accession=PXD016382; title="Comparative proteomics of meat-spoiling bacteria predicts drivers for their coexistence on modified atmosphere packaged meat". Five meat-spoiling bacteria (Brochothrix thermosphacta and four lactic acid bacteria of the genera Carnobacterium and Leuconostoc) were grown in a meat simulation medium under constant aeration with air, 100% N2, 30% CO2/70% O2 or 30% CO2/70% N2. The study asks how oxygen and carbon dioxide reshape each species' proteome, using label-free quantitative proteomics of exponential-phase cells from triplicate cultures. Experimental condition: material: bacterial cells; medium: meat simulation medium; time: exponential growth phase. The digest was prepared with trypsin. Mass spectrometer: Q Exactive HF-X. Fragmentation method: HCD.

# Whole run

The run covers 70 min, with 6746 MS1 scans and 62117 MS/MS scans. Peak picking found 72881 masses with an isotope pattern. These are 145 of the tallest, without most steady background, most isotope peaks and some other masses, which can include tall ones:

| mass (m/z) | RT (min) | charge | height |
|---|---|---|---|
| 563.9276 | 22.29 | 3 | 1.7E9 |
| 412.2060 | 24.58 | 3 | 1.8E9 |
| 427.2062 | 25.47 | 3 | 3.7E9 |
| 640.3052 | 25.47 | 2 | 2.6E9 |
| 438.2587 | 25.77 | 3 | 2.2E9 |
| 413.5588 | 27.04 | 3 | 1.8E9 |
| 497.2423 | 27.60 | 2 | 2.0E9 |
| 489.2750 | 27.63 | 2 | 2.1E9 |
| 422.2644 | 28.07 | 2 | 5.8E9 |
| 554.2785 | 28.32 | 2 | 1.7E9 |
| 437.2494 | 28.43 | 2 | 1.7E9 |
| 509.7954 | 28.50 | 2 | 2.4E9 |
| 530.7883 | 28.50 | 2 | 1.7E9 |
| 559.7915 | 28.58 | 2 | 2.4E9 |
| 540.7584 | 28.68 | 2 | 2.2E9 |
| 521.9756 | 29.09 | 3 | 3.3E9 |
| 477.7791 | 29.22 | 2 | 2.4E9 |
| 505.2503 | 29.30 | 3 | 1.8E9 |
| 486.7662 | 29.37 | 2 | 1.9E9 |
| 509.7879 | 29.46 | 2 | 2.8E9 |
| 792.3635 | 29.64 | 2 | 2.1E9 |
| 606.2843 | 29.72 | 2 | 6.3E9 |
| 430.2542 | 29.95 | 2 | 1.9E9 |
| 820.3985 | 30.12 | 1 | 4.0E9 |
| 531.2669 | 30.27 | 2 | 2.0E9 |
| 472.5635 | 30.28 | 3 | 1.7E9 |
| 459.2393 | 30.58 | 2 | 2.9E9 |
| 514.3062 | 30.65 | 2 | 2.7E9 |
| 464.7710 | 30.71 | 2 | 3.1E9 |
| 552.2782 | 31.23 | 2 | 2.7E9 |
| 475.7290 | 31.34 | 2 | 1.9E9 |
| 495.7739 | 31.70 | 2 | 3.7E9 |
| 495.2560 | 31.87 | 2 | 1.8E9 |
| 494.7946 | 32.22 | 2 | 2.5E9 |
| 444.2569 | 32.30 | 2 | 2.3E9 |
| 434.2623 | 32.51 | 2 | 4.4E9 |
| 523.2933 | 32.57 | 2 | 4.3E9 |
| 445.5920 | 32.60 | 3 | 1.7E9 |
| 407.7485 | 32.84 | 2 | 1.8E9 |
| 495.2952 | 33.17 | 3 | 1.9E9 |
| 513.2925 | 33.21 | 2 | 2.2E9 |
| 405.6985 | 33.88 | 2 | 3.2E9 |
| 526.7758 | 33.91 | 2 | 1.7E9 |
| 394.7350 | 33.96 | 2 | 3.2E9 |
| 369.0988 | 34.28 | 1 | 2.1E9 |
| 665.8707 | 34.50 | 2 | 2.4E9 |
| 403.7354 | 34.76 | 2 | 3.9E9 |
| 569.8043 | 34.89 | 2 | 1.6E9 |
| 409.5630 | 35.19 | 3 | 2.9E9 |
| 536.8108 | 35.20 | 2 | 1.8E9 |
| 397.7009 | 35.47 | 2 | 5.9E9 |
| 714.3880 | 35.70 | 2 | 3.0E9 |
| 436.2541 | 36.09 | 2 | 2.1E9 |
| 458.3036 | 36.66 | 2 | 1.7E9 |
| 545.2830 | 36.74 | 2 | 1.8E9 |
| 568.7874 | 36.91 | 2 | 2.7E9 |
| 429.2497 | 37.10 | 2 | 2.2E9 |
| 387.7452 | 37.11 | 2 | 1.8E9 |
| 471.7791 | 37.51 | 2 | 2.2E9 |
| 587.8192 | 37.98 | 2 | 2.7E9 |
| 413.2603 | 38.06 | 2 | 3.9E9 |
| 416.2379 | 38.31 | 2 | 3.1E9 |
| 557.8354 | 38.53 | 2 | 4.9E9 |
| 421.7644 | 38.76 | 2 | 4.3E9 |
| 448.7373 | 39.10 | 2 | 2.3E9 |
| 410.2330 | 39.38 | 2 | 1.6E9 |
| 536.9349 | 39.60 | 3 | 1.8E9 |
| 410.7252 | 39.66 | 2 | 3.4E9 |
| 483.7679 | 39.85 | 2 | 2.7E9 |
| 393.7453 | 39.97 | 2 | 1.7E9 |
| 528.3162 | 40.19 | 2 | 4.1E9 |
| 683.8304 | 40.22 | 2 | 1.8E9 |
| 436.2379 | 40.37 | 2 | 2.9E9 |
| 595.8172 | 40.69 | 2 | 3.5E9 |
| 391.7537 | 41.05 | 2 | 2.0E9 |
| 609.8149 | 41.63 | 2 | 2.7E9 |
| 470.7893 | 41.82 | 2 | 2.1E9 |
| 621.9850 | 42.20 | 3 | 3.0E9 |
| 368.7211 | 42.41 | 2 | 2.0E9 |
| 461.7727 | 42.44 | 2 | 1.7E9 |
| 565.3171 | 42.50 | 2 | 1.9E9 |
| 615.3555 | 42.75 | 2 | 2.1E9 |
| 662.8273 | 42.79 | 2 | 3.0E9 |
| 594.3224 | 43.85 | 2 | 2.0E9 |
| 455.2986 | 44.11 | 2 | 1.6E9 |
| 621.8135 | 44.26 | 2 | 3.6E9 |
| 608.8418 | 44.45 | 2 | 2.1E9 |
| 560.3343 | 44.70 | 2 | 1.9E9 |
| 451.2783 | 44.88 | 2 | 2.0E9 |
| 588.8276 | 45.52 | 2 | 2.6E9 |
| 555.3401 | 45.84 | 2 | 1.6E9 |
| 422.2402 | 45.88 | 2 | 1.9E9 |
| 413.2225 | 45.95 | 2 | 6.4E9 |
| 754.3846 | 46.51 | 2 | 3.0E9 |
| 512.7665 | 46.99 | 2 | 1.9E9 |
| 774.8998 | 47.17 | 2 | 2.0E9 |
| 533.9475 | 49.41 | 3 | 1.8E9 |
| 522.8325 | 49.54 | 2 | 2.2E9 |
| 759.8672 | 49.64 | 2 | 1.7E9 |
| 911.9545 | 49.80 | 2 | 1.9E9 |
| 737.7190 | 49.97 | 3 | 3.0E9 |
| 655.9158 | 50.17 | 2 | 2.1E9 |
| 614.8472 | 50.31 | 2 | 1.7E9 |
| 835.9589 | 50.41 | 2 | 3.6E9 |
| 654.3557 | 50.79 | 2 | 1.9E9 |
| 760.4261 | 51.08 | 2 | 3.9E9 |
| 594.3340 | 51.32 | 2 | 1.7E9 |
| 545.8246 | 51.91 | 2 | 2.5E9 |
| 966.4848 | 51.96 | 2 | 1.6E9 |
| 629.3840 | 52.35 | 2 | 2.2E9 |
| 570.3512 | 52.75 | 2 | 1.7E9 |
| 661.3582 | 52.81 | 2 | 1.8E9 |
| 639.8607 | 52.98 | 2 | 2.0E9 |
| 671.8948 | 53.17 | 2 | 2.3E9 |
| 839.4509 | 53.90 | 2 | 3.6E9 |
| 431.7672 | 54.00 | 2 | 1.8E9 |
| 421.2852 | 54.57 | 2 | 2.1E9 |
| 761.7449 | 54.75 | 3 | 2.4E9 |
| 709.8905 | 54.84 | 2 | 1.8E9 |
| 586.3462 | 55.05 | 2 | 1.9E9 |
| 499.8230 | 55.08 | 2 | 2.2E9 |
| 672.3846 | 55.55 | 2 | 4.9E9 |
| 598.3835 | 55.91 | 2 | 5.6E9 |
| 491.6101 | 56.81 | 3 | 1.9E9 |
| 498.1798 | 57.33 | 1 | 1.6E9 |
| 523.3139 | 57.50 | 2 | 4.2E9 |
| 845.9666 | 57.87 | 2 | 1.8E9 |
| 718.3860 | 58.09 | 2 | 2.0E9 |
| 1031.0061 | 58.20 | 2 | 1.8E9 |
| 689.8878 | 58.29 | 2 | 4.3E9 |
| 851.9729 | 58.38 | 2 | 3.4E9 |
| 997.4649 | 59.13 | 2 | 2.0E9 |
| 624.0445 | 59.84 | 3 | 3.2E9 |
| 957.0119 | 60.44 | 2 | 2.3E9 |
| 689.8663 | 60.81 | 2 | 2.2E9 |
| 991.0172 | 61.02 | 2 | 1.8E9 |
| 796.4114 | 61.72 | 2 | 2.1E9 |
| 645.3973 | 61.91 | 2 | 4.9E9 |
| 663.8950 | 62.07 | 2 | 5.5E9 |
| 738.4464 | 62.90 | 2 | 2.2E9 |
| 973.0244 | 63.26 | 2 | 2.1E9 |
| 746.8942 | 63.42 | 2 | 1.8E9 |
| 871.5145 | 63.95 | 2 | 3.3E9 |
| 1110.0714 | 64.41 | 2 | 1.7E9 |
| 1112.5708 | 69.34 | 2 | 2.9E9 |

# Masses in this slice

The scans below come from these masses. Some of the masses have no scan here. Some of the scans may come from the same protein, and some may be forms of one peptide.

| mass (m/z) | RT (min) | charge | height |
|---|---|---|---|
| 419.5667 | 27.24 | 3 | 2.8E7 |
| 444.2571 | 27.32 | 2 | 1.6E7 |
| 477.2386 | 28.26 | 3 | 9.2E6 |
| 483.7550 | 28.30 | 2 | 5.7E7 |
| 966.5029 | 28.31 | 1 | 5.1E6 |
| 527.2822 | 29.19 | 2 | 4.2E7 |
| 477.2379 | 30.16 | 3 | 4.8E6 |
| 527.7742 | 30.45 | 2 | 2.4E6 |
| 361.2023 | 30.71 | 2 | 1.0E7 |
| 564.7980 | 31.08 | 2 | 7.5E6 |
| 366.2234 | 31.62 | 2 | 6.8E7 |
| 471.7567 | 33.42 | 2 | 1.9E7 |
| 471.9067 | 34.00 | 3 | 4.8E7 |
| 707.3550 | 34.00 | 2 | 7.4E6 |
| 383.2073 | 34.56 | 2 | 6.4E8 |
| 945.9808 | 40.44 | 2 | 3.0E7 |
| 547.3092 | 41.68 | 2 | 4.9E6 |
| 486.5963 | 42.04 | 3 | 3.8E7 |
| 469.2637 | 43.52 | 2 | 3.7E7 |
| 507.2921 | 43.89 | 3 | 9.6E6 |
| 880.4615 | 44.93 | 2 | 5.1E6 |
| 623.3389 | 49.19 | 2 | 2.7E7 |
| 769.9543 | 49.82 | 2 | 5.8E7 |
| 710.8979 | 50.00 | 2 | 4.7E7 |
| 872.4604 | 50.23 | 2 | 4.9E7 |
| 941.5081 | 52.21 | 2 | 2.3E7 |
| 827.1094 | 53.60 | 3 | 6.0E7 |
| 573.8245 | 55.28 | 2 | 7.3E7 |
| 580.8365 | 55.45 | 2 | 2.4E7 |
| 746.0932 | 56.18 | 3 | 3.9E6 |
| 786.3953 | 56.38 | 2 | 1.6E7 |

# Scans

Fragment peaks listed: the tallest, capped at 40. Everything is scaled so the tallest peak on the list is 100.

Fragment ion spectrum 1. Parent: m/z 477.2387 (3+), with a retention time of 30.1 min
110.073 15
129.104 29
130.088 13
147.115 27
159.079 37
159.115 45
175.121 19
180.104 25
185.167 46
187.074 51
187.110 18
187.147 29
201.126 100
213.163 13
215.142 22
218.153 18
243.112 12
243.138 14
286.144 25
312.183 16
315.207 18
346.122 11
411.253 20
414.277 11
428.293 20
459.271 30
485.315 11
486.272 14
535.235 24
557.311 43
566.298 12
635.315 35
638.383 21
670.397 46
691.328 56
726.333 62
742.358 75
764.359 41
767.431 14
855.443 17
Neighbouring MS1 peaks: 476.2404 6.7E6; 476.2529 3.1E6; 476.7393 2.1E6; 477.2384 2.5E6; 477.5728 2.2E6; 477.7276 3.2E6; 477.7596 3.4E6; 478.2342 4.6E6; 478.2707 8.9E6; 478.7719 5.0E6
Peptide candidates: {"LMEQESM(ox)HPIAK": 0.80, "LM(ox)EQESMHPIAK": 0.10}
Source protein: Cd(2+)-exporting ATPase (CKN69_00410, A0A7Z8D216)
Peak assignments under the best match: Imm-H 110.07 | y1-17 130.09 | y1 147.12 | y2-17 201.13 | y2 218.15 | y4-17 411.25 | y4 428.29

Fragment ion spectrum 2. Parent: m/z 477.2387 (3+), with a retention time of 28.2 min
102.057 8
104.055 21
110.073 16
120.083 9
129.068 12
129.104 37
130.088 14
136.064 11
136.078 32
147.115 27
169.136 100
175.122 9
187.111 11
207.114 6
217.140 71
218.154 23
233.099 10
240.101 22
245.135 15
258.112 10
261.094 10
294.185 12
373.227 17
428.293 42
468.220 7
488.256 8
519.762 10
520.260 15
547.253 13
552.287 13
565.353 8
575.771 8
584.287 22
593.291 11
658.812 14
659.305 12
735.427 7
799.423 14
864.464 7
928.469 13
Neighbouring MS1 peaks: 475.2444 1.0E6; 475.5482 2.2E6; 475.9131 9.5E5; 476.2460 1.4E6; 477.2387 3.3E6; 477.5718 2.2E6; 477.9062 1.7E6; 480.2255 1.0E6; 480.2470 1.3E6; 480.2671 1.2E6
Peptide candidates: {"LMEQESM(ox)HPIAK": 0.99}
Source protein: Cd(2+)-exporting ATPase (CKN69_00410, A0A7Z8D216)
Peak assignments: Imm-E 102.06 | Imm-M 104.06 | Imm-H 110.07 | y1-18 129.10 | y1-17 130.09 | y1 147.12 | a2 217.14 | y2 218.15 | internal ME-28 233.10 | internal EQ-18 240.10 | b2 245.14 | internal EQ 258.11 | internal ME 261.09 | y4 428.29 | y9-18^2 519.76 | y9-17^2 520.26 | y5 565.35 | y10-18^2 584.29 | y10^2 593.29 | y11^2 658.81 | y7-64 735.43 | y7 799.42 | y8-64 864.46 | y8 928.47

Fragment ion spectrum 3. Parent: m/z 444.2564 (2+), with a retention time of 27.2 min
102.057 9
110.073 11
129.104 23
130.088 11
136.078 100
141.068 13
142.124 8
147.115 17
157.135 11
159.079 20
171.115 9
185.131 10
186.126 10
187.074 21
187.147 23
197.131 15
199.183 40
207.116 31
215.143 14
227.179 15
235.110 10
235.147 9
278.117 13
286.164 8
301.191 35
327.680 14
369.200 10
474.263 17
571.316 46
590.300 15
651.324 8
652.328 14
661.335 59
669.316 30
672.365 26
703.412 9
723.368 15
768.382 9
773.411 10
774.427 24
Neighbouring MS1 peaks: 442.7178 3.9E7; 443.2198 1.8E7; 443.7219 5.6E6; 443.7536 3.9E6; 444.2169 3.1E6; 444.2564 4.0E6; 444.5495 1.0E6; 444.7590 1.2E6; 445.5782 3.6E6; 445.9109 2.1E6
Peptide candidates: {"LTTPPTEK with an M+1 precursor": 0.90}
Source protein: Lipopolysaccharide assembly protein A domain-containing protein (CKN69_07545, A0A7Z8CY34)
Peak assignments: Imm-E 102.06 | y1-18 129.10 | y1-17 130.09 | y1 147.12 | a2 187.15 | b2-18 197.13 | b2 215.14 | y5^2 286.16 | y6-18^2 327.68 | y4 474.26 | y5 571.32 | y6 672.37 | y7 773.41

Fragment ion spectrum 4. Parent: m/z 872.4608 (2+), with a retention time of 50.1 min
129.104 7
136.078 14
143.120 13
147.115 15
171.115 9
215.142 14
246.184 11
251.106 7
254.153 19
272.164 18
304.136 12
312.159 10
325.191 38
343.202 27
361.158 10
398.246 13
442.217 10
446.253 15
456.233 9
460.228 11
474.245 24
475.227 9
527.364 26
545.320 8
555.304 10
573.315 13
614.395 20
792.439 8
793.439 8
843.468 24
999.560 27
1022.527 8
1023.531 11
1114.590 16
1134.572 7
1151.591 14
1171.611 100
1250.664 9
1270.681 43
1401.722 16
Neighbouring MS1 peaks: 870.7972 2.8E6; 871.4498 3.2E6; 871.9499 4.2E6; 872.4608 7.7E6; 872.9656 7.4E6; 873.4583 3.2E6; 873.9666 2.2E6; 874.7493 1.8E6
Peptide candidates: {"GITAMVGDGVNDSPALVK": 0.99}
Source protein: Cd(2+)-exporting ATPase (CKN69_00410, A0A7Z8D216)
Peak assignments: y1-18 129.10 | a2 143.12 | y1 147.12 | b2 171.12 | internal IT 215.14 | y2 246.18 | b3-18 254.15 | b3 272.16 | internal TAM 304.14 | b4-18 325.19 | b4 343.20 | b5-18 456.23 | b5 474.25 | y5 527.36 | a6 545.32 | b6-18 555.30 | b6 573.32 | y6 614.40 | y8 843.47 | y10 999.56 | y11 1114.59 | y12 1171.61 | y13 1270.68 | y14 1401.72

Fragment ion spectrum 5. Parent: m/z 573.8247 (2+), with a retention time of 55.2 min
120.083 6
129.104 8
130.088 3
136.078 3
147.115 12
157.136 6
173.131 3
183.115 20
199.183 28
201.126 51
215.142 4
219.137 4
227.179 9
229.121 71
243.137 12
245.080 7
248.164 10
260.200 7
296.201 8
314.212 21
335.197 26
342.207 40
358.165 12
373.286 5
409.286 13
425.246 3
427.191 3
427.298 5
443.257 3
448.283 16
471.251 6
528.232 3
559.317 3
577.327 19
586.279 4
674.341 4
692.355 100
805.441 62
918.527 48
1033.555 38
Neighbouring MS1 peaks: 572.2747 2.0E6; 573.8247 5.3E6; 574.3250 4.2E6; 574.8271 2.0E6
Peptide candidates: {"LDLIDELSTK": 0.99}
Source protein: Cd(2+)-exporting ATPase (CKN69_00410, A0A7Z8D216)
Peak assignments: y1-18 129.10 | y1-17 130.09 | y1 147.12 | internal LI-28 199.18 | a2 201.13 | internal EL-28 215.14 | internal LI 227.18 | b2 229.12 | internal EL 243.14 | internal DE 245.08 | y2 248.16 | a3 314.21 | y3 335.20 | b3 342.21 | internal IDE 358.17 | y4 448.28 | internal LIDE 471.25 | y5-18 559.32 | y5 577.33 | y6-18 674.34 | y6 692.36 | y7 805.44 | y8 918.53 | y9 1033.56

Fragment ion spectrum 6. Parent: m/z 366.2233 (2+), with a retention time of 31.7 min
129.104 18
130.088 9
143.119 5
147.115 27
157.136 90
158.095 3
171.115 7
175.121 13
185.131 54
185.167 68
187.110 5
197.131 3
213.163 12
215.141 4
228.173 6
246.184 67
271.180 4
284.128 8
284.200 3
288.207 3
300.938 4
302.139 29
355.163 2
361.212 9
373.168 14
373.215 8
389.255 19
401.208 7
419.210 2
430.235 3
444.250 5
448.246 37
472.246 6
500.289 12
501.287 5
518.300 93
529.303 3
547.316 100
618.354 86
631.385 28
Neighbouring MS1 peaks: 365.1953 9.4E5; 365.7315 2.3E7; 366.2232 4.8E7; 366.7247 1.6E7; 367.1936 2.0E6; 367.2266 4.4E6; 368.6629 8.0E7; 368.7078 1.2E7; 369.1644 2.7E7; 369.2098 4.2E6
Peptide candidates: {"LAVSDVK": 0.99}
Source protein: Cd(2+)-exporting ATPase (CKN69_00410, A0A7Z8D216)
Peak assignments: y1-18 129.10 | y1-17 130.09 | internal AV-28 143.12 | y1 147.12 | a2 157.14 | internal AV 171.12 | b2 185.13 | internal VS 187.11 | y2-18 228.17 | y2 246.18 | internal VSD-18 284.13 | b3 284.20 | internal VSD 302.14 | y3 361.21 | internal VSDV 401.21 | y4-18 430.24 | y4 448.25 | y5-18 529.30 | y5 547.32 | y6 618.35

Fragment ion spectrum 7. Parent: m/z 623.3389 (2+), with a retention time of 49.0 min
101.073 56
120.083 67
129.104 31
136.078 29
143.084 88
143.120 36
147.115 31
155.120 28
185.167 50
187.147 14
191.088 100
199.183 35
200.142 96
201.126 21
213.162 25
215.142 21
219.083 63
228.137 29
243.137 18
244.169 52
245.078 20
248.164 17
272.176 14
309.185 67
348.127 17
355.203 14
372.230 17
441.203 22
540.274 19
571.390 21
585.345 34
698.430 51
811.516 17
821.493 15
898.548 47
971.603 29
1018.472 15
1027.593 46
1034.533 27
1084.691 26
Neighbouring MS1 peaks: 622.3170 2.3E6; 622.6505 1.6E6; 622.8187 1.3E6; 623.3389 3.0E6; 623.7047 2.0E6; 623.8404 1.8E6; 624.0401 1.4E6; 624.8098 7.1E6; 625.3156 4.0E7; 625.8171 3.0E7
Peptide candidates: {"SMESLLNVQPK": 0.99}
Source protein: Cd(2+)-exporting ATPase (CKN69_00410, A0A7Z8D216)
Peak assignments: Imm-Q 101.07 | y1-18 129.10 | y1 147.12 | a2 191.09 | b2 219.08 | y2 244.17 | b3 348.13 | y3-17 355.20 | y3 372.23 | y5 585.35 | y6 698.43 | y7 811.52 | y8 898.55 | y9 1027.59

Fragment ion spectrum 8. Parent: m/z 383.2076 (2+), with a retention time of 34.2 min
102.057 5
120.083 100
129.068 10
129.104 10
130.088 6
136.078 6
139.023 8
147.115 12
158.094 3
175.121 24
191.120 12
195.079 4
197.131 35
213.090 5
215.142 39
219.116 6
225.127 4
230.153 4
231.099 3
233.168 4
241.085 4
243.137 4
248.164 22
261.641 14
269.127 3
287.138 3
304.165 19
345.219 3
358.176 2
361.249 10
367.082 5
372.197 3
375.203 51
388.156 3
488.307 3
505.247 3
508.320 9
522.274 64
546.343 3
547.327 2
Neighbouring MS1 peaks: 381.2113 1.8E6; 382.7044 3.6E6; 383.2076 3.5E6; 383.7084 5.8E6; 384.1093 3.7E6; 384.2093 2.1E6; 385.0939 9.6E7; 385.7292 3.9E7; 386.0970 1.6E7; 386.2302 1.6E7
Peptide candidates: no confident match

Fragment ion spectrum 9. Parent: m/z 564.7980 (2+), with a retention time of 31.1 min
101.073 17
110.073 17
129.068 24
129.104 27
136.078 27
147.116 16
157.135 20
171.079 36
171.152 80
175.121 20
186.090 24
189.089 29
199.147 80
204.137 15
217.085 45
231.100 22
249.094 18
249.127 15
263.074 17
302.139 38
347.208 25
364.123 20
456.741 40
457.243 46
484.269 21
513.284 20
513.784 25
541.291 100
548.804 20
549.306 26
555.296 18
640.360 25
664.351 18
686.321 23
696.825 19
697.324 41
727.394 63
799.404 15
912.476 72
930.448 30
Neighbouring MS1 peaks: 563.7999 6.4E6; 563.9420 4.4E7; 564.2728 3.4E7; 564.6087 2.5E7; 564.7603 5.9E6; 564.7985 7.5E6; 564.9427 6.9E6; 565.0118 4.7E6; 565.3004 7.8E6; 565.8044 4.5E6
Peptide candidates: {"VVMLTGDHEK": 0.90}
Source protein: Cd(2+)-exporting ATPase (CKN69_00410, A0A7Z8D216)
Peak assignments: Imm-H 110.07 | y1-18 129.10 | y1 147.12 | a2 171.15 | b2 199.15 | y6 686.32 | y7 799.40 | y8 930.45
Likely interfering peptide: TDM(ox)TEAIGQSVGHTAR, charge 3, m/z 563.94; its peaks: y1 175.12 | b2 217.09 | y3 347.21 | b3 364.12 | y4 484.27 | y5 541.29 | y6 640.36 | y7 727.39 | y9 912.48

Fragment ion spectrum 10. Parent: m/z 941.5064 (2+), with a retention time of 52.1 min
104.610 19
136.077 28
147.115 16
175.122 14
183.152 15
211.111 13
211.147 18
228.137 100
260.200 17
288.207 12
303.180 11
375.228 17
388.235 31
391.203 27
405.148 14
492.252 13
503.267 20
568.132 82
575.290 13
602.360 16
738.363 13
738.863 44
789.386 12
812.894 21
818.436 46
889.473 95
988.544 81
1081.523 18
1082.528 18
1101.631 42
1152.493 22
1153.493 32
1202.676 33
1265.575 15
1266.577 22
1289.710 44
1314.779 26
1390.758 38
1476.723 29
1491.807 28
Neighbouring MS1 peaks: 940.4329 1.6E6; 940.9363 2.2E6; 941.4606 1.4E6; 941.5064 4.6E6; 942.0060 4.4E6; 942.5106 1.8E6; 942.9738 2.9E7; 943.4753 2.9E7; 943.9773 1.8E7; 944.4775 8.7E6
Peptide candidates: {"LNYTTSTLVASENLDLK": 0.99}
Source protein: Cd(2+)-exporting ATPase (CKN69_00410, A0A7Z8D216)
Peak assignments: Imm-Y 136.08 | y1 147.12 | b2-17 211.11 | b2 228.14 | y2 260.20 | y3 375.23 | b3 391.20 | b4 492.25 | b5-18 575.29 | y5 602.36 | y7 818.44 | y8 889.47 | y9 988.54 | y10 1101.63 | y11 1202.68 | y12 1289.71 | y13 1390.76 | y14 1491.81

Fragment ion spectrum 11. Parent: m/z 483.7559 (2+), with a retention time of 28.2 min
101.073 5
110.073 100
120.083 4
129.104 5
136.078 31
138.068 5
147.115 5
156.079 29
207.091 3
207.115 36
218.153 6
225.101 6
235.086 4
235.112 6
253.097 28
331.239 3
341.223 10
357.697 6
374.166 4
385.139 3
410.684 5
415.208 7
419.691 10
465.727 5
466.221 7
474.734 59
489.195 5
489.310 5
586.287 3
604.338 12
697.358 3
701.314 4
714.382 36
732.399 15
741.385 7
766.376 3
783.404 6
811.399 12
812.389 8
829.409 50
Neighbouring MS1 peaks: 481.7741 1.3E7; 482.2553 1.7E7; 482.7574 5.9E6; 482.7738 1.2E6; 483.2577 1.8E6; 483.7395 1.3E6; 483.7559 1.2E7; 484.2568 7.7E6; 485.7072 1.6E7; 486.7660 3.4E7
Peptide candidates: {"AYQDSALAK": 0.99}
Source protein: Cd(2+)-exporting ATPase (CKN69_00410, A0A7Z8D216)
Peak assignments: Imm-Q 101.07 | y1-18 129.10 | Imm-Y 136.08 | y1 147.12 | a2 207.12 | y2 218.15 | b2 235.11 | y3 331.24 | y7-18^2 357.70 | y5 489.31 | y6 604.34 | y7-18 714.38 | y7 732.40

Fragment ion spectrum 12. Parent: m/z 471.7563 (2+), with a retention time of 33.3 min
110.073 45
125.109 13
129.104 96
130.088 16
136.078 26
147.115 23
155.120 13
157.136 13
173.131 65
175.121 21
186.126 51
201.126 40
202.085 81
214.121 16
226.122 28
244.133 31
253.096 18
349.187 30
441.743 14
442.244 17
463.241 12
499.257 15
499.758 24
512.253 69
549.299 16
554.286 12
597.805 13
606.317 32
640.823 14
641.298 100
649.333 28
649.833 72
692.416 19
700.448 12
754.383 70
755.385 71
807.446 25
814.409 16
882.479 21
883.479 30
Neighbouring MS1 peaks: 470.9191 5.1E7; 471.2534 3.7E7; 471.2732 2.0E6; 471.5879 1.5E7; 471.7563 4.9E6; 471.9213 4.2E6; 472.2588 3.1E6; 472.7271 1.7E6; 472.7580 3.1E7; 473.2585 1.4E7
Peptide candidates: {"KDIEYFK": 0.90}
Source protein: Cd(2+)-exporting ATPase (CKN69_00410, A0A7Z8D216)
Peak assignments: y1-17 130.09 | Imm-Y 136.08 | y1 147.12 | b2-18 226.12 | b2 244.13 | precursor-17^2 463.24 | y6 814.41

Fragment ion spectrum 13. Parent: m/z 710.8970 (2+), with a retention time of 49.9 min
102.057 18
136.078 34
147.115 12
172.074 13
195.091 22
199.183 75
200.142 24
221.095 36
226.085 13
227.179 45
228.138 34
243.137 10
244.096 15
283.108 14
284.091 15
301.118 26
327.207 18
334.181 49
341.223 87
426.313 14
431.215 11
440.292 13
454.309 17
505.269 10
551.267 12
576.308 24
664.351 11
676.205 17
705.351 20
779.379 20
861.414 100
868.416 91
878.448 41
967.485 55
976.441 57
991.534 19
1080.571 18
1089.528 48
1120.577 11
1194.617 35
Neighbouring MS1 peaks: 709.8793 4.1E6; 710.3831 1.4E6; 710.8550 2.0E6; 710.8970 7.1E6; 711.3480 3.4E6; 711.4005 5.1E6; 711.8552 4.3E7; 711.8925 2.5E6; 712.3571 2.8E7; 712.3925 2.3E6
Peptide candidates: {"ILNLVYEAQETK": 0.99}
Source protein: Cd(2+)-exporting ATPase (CKN69_00410, A0A7Z8D216)
Peak assignments: Imm-E 102.06 | Imm-Y 136.08 | y1 147.12 | a2 199.18 | internal LN-28 200.14 | b2 227.18 | internal LN 228.14 | internal NLV 327.21 | b3 341.22 | a4 426.31 | internal LNLV 440.29 | b4 454.31 | y4 505.27 | y5 576.31 | y6 705.35 | y7 868.42 | y8 967.49 | y9 1080.57 | y10 1194.62
Likely interfering peptide: YGIIDPEMEVEK, charge 2, m/z 711.85; its peaks: b2 221.10 | b3 334.18 | y7 861.41 | y8 976.44 | y9 1089.53

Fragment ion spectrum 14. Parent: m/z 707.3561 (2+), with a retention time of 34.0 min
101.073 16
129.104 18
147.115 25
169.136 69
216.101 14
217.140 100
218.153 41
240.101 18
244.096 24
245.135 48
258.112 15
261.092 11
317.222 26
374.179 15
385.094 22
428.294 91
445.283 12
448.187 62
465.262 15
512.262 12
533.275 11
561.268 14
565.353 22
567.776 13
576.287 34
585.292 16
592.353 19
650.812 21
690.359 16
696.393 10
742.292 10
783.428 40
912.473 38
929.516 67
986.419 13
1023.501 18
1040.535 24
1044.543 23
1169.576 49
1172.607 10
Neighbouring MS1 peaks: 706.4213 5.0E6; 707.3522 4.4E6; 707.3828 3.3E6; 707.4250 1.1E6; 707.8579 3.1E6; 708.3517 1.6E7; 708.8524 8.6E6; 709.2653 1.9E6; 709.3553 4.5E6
Against scan 2, this peptide measures about 16.00 Da lighter. The peaks in common include that scan's b2, y1, y2, y4 and y5. Moved by the same mass, divided by the ion's charge: scan 2's y7 to 783.43, y8 to 912.47, y10^2 to 585.29, y11^2 to 650.81.
Peptide candidates: {"LMEQESMHPIAK": 0.99}
Source protein: Cd(2+)-exporting ATPase (CKN69_00410, A0A7Z8D216)
Peak assignments: Imm-Q 101.07 | y1-18 129.10 | y1 147.12 | a2 217.14 | y2 218.15 | internal EQ-18 240.10 | b2 245.14 | internal EQ 258.11 | internal ME 261.09 | b3 374.18 | y4 428.29 | y9-17^2 512.26 | y5 565.35 | y10-18^2 576.29 | y10^2 585.29 | y11^2 650.81 | y6 696.39 | y7 783.43 | y8 912.47 | b8 986.42 | y9-17 1023.50 | y9 1040.54 | y10 1169.58

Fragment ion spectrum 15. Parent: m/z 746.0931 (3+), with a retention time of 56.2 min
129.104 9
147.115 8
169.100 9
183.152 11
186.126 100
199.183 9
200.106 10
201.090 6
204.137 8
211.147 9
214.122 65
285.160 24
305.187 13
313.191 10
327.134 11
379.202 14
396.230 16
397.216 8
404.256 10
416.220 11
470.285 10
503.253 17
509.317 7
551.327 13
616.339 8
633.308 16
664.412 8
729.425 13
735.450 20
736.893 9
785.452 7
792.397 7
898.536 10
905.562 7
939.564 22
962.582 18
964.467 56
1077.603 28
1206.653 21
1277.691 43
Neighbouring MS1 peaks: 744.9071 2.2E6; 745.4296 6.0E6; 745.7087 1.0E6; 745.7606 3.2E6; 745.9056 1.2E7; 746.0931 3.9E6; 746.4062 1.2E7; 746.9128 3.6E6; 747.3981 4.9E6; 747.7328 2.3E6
Peptide candidates: {"KVETIVDLPDNAPILISPDGK with an M+2 precursor": 0.90}
Source protein: YqgU-like 6-bladed beta-propeller domain-containing protein (CKN69_12250, A0A2R8A1Z9)
Peak assignments: y1-18 129.10 | y1 147.12 | y2-18 186.13 | y2 204.14 | b2-17 211.15 | internal PDN 327.13 | internal NAPI 396.23 | y4 416.22 | y9^2 470.29 | y5 503.25 | y6 616.34 | y7 729.43 | b7 785.45 | b8 898.54 | y9 939.56 | b11-18 1206.65 | b12-18 1277.69

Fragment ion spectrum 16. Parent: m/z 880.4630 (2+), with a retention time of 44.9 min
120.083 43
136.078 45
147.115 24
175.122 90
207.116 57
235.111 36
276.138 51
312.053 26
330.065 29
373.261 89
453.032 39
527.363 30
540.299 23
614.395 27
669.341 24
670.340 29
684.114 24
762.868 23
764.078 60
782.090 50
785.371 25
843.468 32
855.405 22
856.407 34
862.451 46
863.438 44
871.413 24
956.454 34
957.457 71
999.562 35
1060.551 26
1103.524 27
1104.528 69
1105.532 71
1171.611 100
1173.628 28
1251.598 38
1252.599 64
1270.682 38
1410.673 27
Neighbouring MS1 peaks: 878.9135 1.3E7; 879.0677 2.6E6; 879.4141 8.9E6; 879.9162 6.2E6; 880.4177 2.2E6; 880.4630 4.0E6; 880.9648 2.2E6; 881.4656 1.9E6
Relative to scan 4, the neutral mass is about 16.00 Da heavier. Recurring here: scan 4's y1, y5, y6, y8, y10, y12 and y13.
Peptide candidates: {"GITAM(ox)VGDGVNDSPALVK": 0.90}
Source protein: Cd(2+)-exporting ATPase (CKN69_00410, A0A7Z8D216)
Peak assignments: y1 147.12 | y5 527.36 | y6 614.40 | y8 843.47 | y10 999.56 | y12 1171.61 | y13 1270.68
Likely interfering peptide: AYNGTFFTADEHIDR, charge 2, m/z 878.91; its peaks: y1 175.12 | b2 235.11 | y4 540.30 | y5 669.34 | y7 855.41 | y8 956.45 | y9 1103.52

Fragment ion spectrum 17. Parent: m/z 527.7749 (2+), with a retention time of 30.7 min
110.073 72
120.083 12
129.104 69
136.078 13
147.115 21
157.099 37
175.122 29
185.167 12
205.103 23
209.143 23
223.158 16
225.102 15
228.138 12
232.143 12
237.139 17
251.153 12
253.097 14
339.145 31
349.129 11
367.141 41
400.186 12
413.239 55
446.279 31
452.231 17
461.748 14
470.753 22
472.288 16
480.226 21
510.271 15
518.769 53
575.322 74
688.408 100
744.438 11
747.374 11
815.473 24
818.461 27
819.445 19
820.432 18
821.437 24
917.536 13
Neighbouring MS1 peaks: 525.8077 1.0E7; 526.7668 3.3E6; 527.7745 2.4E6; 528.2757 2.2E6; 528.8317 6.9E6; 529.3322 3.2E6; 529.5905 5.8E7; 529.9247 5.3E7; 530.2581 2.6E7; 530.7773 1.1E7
Peptide candidates: {"GGN(deam)HLETLGR": 0.99}
Source protein: Cd(2+)-exporting ATPase (CKN69_00410, A0A7Z8D216)
Peak assignments: Imm-H 110.07 | y1 175.12 | internal HL-28 223.16 | internal N(deam)H-28 225.10 | y2 232.14 | internal HL 251.15 | internal N(deam)H 253.10 | a4 339.15 | b4-18 349.13 | b4 367.14 | y7^2 413.24 | y4 446.28 | a5 452.23 | y8-18^2 461.75 | y8^2 470.75 | b5 480.23 | precursor-18^2 518.77 | y5 575.32 | y6 688.41

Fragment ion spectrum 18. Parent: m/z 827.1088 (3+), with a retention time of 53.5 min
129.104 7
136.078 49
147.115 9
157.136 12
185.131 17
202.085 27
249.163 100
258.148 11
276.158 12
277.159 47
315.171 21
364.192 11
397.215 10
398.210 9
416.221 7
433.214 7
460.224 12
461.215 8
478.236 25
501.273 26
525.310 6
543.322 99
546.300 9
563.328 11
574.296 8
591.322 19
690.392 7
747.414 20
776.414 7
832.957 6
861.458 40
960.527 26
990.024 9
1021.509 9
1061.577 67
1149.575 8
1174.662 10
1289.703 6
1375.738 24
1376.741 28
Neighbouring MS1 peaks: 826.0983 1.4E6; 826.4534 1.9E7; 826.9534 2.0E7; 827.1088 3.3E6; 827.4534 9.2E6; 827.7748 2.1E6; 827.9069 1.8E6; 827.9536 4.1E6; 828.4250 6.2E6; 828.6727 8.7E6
Peptide candidates: {"IAESVANELGIDEVHSSLLPEQK with an M+1 precursor": 0.90}
Source protein: Cd(2+)-exporting ATPase (CKN69_00410, A0A7Z8D216)
Peak assignments: y1-18 129.10 | y1 147.12 | a2 157.14 | b2 185.13 | y2-17 258.15 | y4 501.27 | y14^2 776.41 | y15^2 832.96 | y18^2 990.02

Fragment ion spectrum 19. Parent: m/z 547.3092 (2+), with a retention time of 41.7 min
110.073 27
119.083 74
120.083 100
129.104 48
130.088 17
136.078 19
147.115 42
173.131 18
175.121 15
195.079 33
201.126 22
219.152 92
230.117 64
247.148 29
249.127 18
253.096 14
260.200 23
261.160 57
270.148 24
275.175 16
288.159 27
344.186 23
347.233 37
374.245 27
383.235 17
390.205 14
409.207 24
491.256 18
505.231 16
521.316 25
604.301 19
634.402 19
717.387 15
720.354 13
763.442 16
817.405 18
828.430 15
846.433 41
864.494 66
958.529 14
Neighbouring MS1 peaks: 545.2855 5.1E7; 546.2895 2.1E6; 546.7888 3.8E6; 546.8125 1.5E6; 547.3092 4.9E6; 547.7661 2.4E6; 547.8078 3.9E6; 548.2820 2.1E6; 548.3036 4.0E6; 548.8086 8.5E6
Peptide candidates: {"TQTELFINK": 0.90}
Source protein: Cd(2+)-exporting ATPase (CKN69_00410, A0A7Z8D216)
Peak assignments: Imm-F 120.08 | y1-18 129.10 | y1-17 130.09 | y1 147.12 | b2 230.12 | y2 261.16 | internal TEL 344.19 | y3 374.25 | internal TELF 491.26 | y4 521.32 | y5 634.40 | y6 763.44 | y7 864.49
Likely interfering peptide: FVELVDDQK, charge 2, m/z 546.79; its peaks: b2 247.15 | y2 275.18 | y3 390.21 | y4 505.23 | y5 604.30 | y6 717.39 | y7 846.43

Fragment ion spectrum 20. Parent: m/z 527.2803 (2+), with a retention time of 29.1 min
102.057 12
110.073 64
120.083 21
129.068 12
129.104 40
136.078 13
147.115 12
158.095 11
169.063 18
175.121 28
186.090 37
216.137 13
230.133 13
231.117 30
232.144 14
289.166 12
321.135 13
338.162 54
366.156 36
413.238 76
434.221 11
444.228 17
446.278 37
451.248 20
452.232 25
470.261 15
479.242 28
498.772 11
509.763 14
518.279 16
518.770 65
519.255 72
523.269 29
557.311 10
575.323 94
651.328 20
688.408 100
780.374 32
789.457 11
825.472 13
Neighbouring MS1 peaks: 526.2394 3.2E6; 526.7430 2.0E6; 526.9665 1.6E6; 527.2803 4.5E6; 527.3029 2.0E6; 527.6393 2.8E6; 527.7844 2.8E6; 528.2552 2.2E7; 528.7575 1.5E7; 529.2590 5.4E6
Against scan 17, the neutral mass is about 0.99 Da lighter. Shared peaks include scan 17's y1, y2, y4, y5, y6 and y7^2. Shifted by that mass, divided by the ion's charge: scan 17's b4 to 366.16, b5 to 479.24, y8^2 to 470.26.
Peptide candidates: {"GGNHLETLGR": 0.90}
Source protein: Cd(2+)-exporting ATPase (CKN69_00410, A0A7Z8D216)
Peak assignments: Imm-E 102.06 | Imm-H 110.07 | y1-17 158.10 | y1 175.12 | b5-18^2 231.12 | y2 232.14 | a4 338.16 | b4 366.16 | y7^2 413.24 | y4 446.28 | a5 451.25 | y8^2 470.26 | b5 479.24 | y9^2 498.77 | precursor-18^2 518.28 | precursor-17^2 518.77 | y5-18 557.31 | y5 575.32 | y6 688.41 | y7 825.47
Likely interfering peptide: QFEQAYNR, charge 2, m/z 528.26; its peaks: y2 289.17 | y3 452.23 | y4 523.27 | y5 651.33 | y6 780.37

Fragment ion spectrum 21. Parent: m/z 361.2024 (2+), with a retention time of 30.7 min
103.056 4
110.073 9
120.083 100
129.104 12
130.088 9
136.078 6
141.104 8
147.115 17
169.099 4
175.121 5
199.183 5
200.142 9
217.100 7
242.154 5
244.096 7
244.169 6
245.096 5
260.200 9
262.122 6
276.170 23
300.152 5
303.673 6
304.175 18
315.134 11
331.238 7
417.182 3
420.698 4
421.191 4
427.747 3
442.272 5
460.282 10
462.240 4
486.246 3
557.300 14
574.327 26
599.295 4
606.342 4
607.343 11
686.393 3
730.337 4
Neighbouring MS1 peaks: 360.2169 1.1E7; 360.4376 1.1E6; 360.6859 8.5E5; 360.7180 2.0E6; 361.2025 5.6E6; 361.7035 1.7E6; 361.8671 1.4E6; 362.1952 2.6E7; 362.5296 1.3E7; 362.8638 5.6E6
Peptide candidates: not identified

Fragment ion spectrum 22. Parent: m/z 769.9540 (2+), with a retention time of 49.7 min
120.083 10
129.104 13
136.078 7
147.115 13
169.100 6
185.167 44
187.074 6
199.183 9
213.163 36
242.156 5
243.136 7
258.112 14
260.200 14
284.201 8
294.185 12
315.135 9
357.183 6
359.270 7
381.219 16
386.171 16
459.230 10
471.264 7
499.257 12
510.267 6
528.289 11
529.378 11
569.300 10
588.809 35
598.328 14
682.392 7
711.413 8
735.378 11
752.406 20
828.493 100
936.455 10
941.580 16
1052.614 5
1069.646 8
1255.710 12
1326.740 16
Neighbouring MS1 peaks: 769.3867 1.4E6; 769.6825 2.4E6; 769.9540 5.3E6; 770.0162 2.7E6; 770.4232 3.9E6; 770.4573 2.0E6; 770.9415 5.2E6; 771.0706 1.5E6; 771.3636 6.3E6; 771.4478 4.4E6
Peptide candidates: {"VIAGEQIPSDGIVLK": 0.99}
Source protein: Cd(2+)-exporting ATPase (CKN69_00410, A0A7Z8D216)
Peak assignments: y1-18 129.10 | y1 147.12 | a2 185.17 | internal GE 187.07 | b2 213.16 | internal EQ 258.11 | y2 260.20 | b3 284.20 | internal GEQ 315.14 | y3 359.27 | internal AGEQ 386.17 | y5 529.38 | internal PSDGIV 569.30 | b6 598.33 | b7 711.41 | y8 828.49 | y9 941.58 | y10-17 1052.61 | y10 1069.65 | y12 1255.71 | y13 1326.74

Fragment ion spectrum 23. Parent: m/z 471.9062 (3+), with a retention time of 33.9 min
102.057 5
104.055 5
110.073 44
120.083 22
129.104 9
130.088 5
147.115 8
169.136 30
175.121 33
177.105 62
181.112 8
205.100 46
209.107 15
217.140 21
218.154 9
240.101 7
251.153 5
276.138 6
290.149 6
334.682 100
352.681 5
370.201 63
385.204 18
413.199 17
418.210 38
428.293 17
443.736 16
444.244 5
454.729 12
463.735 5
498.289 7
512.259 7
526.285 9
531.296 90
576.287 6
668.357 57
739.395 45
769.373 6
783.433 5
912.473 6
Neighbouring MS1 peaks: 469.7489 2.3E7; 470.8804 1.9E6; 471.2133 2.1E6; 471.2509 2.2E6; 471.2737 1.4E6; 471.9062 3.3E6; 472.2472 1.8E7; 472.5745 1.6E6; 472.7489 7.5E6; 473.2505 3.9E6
Same neutral mass as scan 14, at another charge and at about the same time. Shared peaks include that scan's y1, y2, y4, y7 and y8.
Peptide candidates: {"LMEQESMHPIAK": 0.90}
Source protein: Cd(2+)-exporting ATPase (CKN69_00410, A0A7Z8D216)
Peak assignments: Imm-E 102.06 | Imm-M 104.06 | Imm-H 110.07 | y1-18 129.10 | y1-17 130.09 | y1 147.12 | a2 217.14 | y2 218.15 | y4 428.29 | y9-17^2 512.26 | y10-18^2 576.29 | y7 783.43 | y8 912.47

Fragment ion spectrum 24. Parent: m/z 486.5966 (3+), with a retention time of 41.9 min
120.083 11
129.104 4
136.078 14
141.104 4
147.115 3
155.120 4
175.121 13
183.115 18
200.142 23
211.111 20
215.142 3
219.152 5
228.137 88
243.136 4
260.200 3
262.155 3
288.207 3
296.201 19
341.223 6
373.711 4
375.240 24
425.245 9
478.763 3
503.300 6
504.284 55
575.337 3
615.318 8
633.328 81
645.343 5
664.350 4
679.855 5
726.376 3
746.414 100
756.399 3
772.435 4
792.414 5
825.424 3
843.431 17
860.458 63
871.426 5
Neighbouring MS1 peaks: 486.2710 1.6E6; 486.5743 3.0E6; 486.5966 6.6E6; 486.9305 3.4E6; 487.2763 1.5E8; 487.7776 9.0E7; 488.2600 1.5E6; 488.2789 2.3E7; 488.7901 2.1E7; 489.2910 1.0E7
Peptide candidates: {"VYRPEFYQISR": 0.99}
Source protein: Cd(2+)-exporting ATPase (CKN69_00410, A0A7Z8D216)
Peak assignments: Imm-F 120.08 | Imm-Y 136.08 | y1 175.12 | y2 262.16 | y3 375.24 | y4 503.30 | b10-18^2 633.33 | b5 645.34 | y10^2 679.86 | b6 792.41
Likely interfering peptide: INIEESIR, charge 2, m/z 487.28; its peaks: b2 228.14 | y2 288.21 | b3 341.22 | y4 504.28 | y6 746.41 | y7 860.46

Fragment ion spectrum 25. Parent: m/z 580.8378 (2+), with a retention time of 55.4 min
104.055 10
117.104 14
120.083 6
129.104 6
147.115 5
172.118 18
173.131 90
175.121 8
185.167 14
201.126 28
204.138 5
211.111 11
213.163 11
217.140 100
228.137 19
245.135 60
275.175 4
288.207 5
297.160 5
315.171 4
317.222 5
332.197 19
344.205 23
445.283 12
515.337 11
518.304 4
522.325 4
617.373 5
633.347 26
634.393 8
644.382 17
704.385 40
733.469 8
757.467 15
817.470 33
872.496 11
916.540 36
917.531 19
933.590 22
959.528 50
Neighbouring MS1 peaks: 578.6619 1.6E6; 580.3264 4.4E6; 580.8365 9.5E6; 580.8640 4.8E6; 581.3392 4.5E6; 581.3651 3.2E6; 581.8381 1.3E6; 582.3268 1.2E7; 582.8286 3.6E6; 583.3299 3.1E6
Peptide candidates: unassigned

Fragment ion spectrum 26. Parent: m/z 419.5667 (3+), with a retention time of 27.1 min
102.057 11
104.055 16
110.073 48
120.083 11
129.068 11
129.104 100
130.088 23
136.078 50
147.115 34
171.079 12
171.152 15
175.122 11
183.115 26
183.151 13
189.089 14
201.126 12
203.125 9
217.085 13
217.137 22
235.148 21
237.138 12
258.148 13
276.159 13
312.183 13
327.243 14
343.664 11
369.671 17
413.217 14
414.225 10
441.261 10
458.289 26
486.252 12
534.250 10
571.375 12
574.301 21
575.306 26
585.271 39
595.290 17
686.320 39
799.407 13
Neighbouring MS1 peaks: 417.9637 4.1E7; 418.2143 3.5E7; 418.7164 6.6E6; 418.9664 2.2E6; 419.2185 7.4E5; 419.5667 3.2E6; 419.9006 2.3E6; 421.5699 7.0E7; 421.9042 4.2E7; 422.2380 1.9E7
Relative to scan 9, this peptide measures about 128.10 Da heavier. Shared peaks include that scan's y1, y6 and y7. Moved by the same mass: scan 9's b2 to 327.24 (b3 here).
Peptide candidates: {"KVVMLTGDHEK": 0.99}
Source protein: Cd(2+)-exporting ATPase (CKN69_00410, A0A7Z8D216)
Peak assignments: Imm-E 102.06 | Imm-M 104.06 | Imm-H 110.07 | y1-18 129.10 | y1-17 130.09 | y1 147.12 | y2-18 258.15 | y2 276.16 | b3 327.24 | y6^2 343.66 | y3 413.22 | b8-17^2 414.23 | b4-17 441.26 | b4 458.29 | b5 571.38 | y5 585.27 | y6 686.32 | y7 799.41

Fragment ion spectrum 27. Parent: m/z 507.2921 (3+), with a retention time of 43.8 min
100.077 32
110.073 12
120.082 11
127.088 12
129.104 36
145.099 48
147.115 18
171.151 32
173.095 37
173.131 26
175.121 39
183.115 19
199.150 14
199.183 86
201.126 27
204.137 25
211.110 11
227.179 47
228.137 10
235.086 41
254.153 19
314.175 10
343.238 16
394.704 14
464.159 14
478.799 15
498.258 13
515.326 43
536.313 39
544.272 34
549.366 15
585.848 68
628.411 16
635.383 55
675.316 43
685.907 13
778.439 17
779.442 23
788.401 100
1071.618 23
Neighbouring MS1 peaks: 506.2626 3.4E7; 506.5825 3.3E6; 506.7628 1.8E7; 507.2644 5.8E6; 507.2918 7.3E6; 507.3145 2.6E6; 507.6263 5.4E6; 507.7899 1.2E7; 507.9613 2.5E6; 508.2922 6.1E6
Peptide candidates: {"TGTLTEGKLAVSDVK with an M+1 precursor": 0.30, "none of these": 0.70}
Source protein: Cd(2+)-exporting ATPase (CKN69_00410, A0A7Z8D216), if the peptide is right
Peak assignments: y1-18 129.10 | y1 147.12 | b11^2 536.31 | b11 1071.62

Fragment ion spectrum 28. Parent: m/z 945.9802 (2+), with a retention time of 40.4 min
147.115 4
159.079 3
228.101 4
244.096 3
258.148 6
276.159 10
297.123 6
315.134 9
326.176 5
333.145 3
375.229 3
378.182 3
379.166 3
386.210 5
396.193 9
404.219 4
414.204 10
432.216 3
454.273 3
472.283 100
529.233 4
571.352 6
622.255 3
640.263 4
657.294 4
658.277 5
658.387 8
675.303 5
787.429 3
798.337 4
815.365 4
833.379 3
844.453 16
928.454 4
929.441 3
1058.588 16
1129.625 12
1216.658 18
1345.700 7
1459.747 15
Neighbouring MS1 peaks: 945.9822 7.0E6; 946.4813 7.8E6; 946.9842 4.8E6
Peptide candidates: {"GTSSVNESAITGESVPVEK": 0.99}
Source protein: a variant or close relative of Cd(2+)-exporting ATPase (CKN69_00410, A0A7Z8D216)
Peak assignments: y1 147.12 | b2 159.08 | b3-18 228.10 | internal NE 244.10 | y2-18 258.15 | y2 276.16 | b4-18 315.13 | internal PVE 326.18 | b4 333.15 | y3 375.23 | a5 404.22 | b5-18 414.20 | b5 432.22 | y4-18 454.27 | y4 472.28 | b6-17 529.23 | y5 571.35 | b7-18 657.29 | b7-17 658.28 | y6 658.39 | b7 675.30 | y7 787.43 | b9-18 815.37 | b9 833.38 | y8 844.45 | b10-18 928.45 | b10-17 929.44 | y10 1058.59 | y11 1129.63 | y12 1216.66 | y13 1345.70 | y14 1459.75

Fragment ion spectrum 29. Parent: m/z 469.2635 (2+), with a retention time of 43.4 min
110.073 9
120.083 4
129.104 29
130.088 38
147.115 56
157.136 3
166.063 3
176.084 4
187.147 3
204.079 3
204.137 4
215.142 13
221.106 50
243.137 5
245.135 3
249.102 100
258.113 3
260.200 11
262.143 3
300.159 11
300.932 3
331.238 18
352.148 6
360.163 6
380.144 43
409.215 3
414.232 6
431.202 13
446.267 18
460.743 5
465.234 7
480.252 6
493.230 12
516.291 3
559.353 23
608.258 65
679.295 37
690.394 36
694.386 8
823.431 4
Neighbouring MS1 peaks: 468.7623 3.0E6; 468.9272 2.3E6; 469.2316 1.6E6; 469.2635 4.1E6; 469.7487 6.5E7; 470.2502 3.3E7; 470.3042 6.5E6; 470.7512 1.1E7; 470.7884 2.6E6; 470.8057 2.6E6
Peptide candidates: {"LETIAFDK with an M+1 precursor": 0.99}
Source protein: Cd(2+)-exporting ATPase (CKN69_00410, A0A7Z8D216)
Peak assignments: Imm-F 120.08 | y1-18 129.10 | y1-17 130.09 | y1 147.12 | a2 215.14 | b2 243.14 | y2 262.14 | y3 409.22 | y4 480.25 | y6 694.39 | y7 823.43

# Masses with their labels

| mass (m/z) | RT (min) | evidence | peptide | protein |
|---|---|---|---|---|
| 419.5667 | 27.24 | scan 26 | KVVMLTGDHEK | Cd(2+)-exporting ATPase (A0A7Z8D216) |
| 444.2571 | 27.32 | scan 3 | LTTPPTEK with an M+1 precursor | Lipopolysaccharide assembly protein A domain-containing protein (A0A7Z8CY34) |
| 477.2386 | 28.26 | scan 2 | LMEQESM(ox)HPIAK | Cd(2+)-exporting ATPase (A0A7Z8D216) |
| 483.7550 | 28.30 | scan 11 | AYQDSALAK | Cd(2+)-exporting ATPase (A0A7Z8D216) |
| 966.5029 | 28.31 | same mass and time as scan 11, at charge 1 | AYQDSALAK | Cd(2+)-exporting ATPase (A0A7Z8D216) |
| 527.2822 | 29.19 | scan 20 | GGNHLETLGR | Cd(2+)-exporting ATPase (A0A7Z8D216) |
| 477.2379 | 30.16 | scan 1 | LMEQESM(ox)HPIAK (site uncertain) | Cd(2+)-exporting ATPase (A0A7Z8D216) |
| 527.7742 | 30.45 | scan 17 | GGN(deam)HLETLGR | Cd(2+)-exporting ATPase (A0A7Z8D216) |
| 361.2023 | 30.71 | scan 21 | unknown | - |
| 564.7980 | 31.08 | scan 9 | VVMLTGDHEK | Cd(2+)-exporting ATPase (A0A7Z8D216) |
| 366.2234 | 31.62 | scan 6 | LAVSDVK | Cd(2+)-exporting ATPase (A0A7Z8D216) |
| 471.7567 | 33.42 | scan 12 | KDIEYFK | Cd(2+)-exporting ATPase (A0A7Z8D216) |
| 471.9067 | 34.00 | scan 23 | LMEQESMHPIAK | Cd(2+)-exporting ATPase (A0A7Z8D216) |
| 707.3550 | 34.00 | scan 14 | LMEQESMHPIAK | Cd(2+)-exporting ATPase (A0A7Z8D216) |
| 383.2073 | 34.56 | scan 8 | unknown | - |
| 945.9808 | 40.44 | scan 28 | GTSSVNESAITGESVPVEK | a variant or close relative of Cd(2+)-exporting ATPase (A0A7Z8D216) |
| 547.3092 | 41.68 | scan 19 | TQTELFINK | Cd(2+)-exporting ATPase (A0A7Z8D216) |
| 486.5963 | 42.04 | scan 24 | VYRPEFYQISR | Cd(2+)-exporting ATPase (A0A7Z8D216) |
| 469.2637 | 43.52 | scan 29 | LETIAFDK with an M+1 precursor | Cd(2+)-exporting ATPase (A0A7Z8D216) |
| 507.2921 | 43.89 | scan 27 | TGTLTEGKLAVSDVK with an M+1 precursor (only a guess) | Cd(2+)-exporting ATPase (A0A7Z8D216), if the peptide is right |
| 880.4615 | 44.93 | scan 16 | GITAM(ox)VGDGVNDSPALVK | Cd(2+)-exporting ATPase (A0A7Z8D216) |
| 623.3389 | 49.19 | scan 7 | SMESLLNVQPK | Cd(2+)-exporting ATPase (A0A7Z8D216) |
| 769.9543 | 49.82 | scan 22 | VIAGEQIPSDGIVLK | Cd(2+)-exporting ATPase (A0A7Z8D216) |
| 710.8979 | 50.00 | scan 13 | ILNLVYEAQETK | Cd(2+)-exporting ATPase (A0A7Z8D216) |
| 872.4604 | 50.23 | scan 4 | GITAMVGDGVNDSPALVK | Cd(2+)-exporting ATPase (A0A7Z8D216) |
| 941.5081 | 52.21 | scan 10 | LNYTTSTLVASENLDLK | Cd(2+)-exporting ATPase (A0A7Z8D216) |
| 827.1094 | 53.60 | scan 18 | IAESVANELGIDEVHSSLLPEQK with an M+1 precursor | Cd(2+)-exporting ATPase (A0A7Z8D216) |
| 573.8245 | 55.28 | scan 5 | LDLIDELSTK | Cd(2+)-exporting ATPase (A0A7Z8D216) |
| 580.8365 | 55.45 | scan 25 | unknown | - |
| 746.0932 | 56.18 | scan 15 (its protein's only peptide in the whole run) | KVETIVDLPDNAPILISPDGK with an M+2 precursor | YqgU-like 6-bladed beta-propeller domain-containing protein (A0A2R8A1Z9) (rests on one peptide) |
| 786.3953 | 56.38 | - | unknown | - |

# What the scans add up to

- Scans 1, 2, 4, 5, 6, 7, 9, 10, 11, 12, 13, 14, 16, 17, 18, 19, 20, 22, 23, 24, 26, 28 and 29: 18 peptides of Cd(2+)-exporting ATPase (CKN69_00410, A0A7Z8D216) or of its close relatives. Scan 27 may belong here too.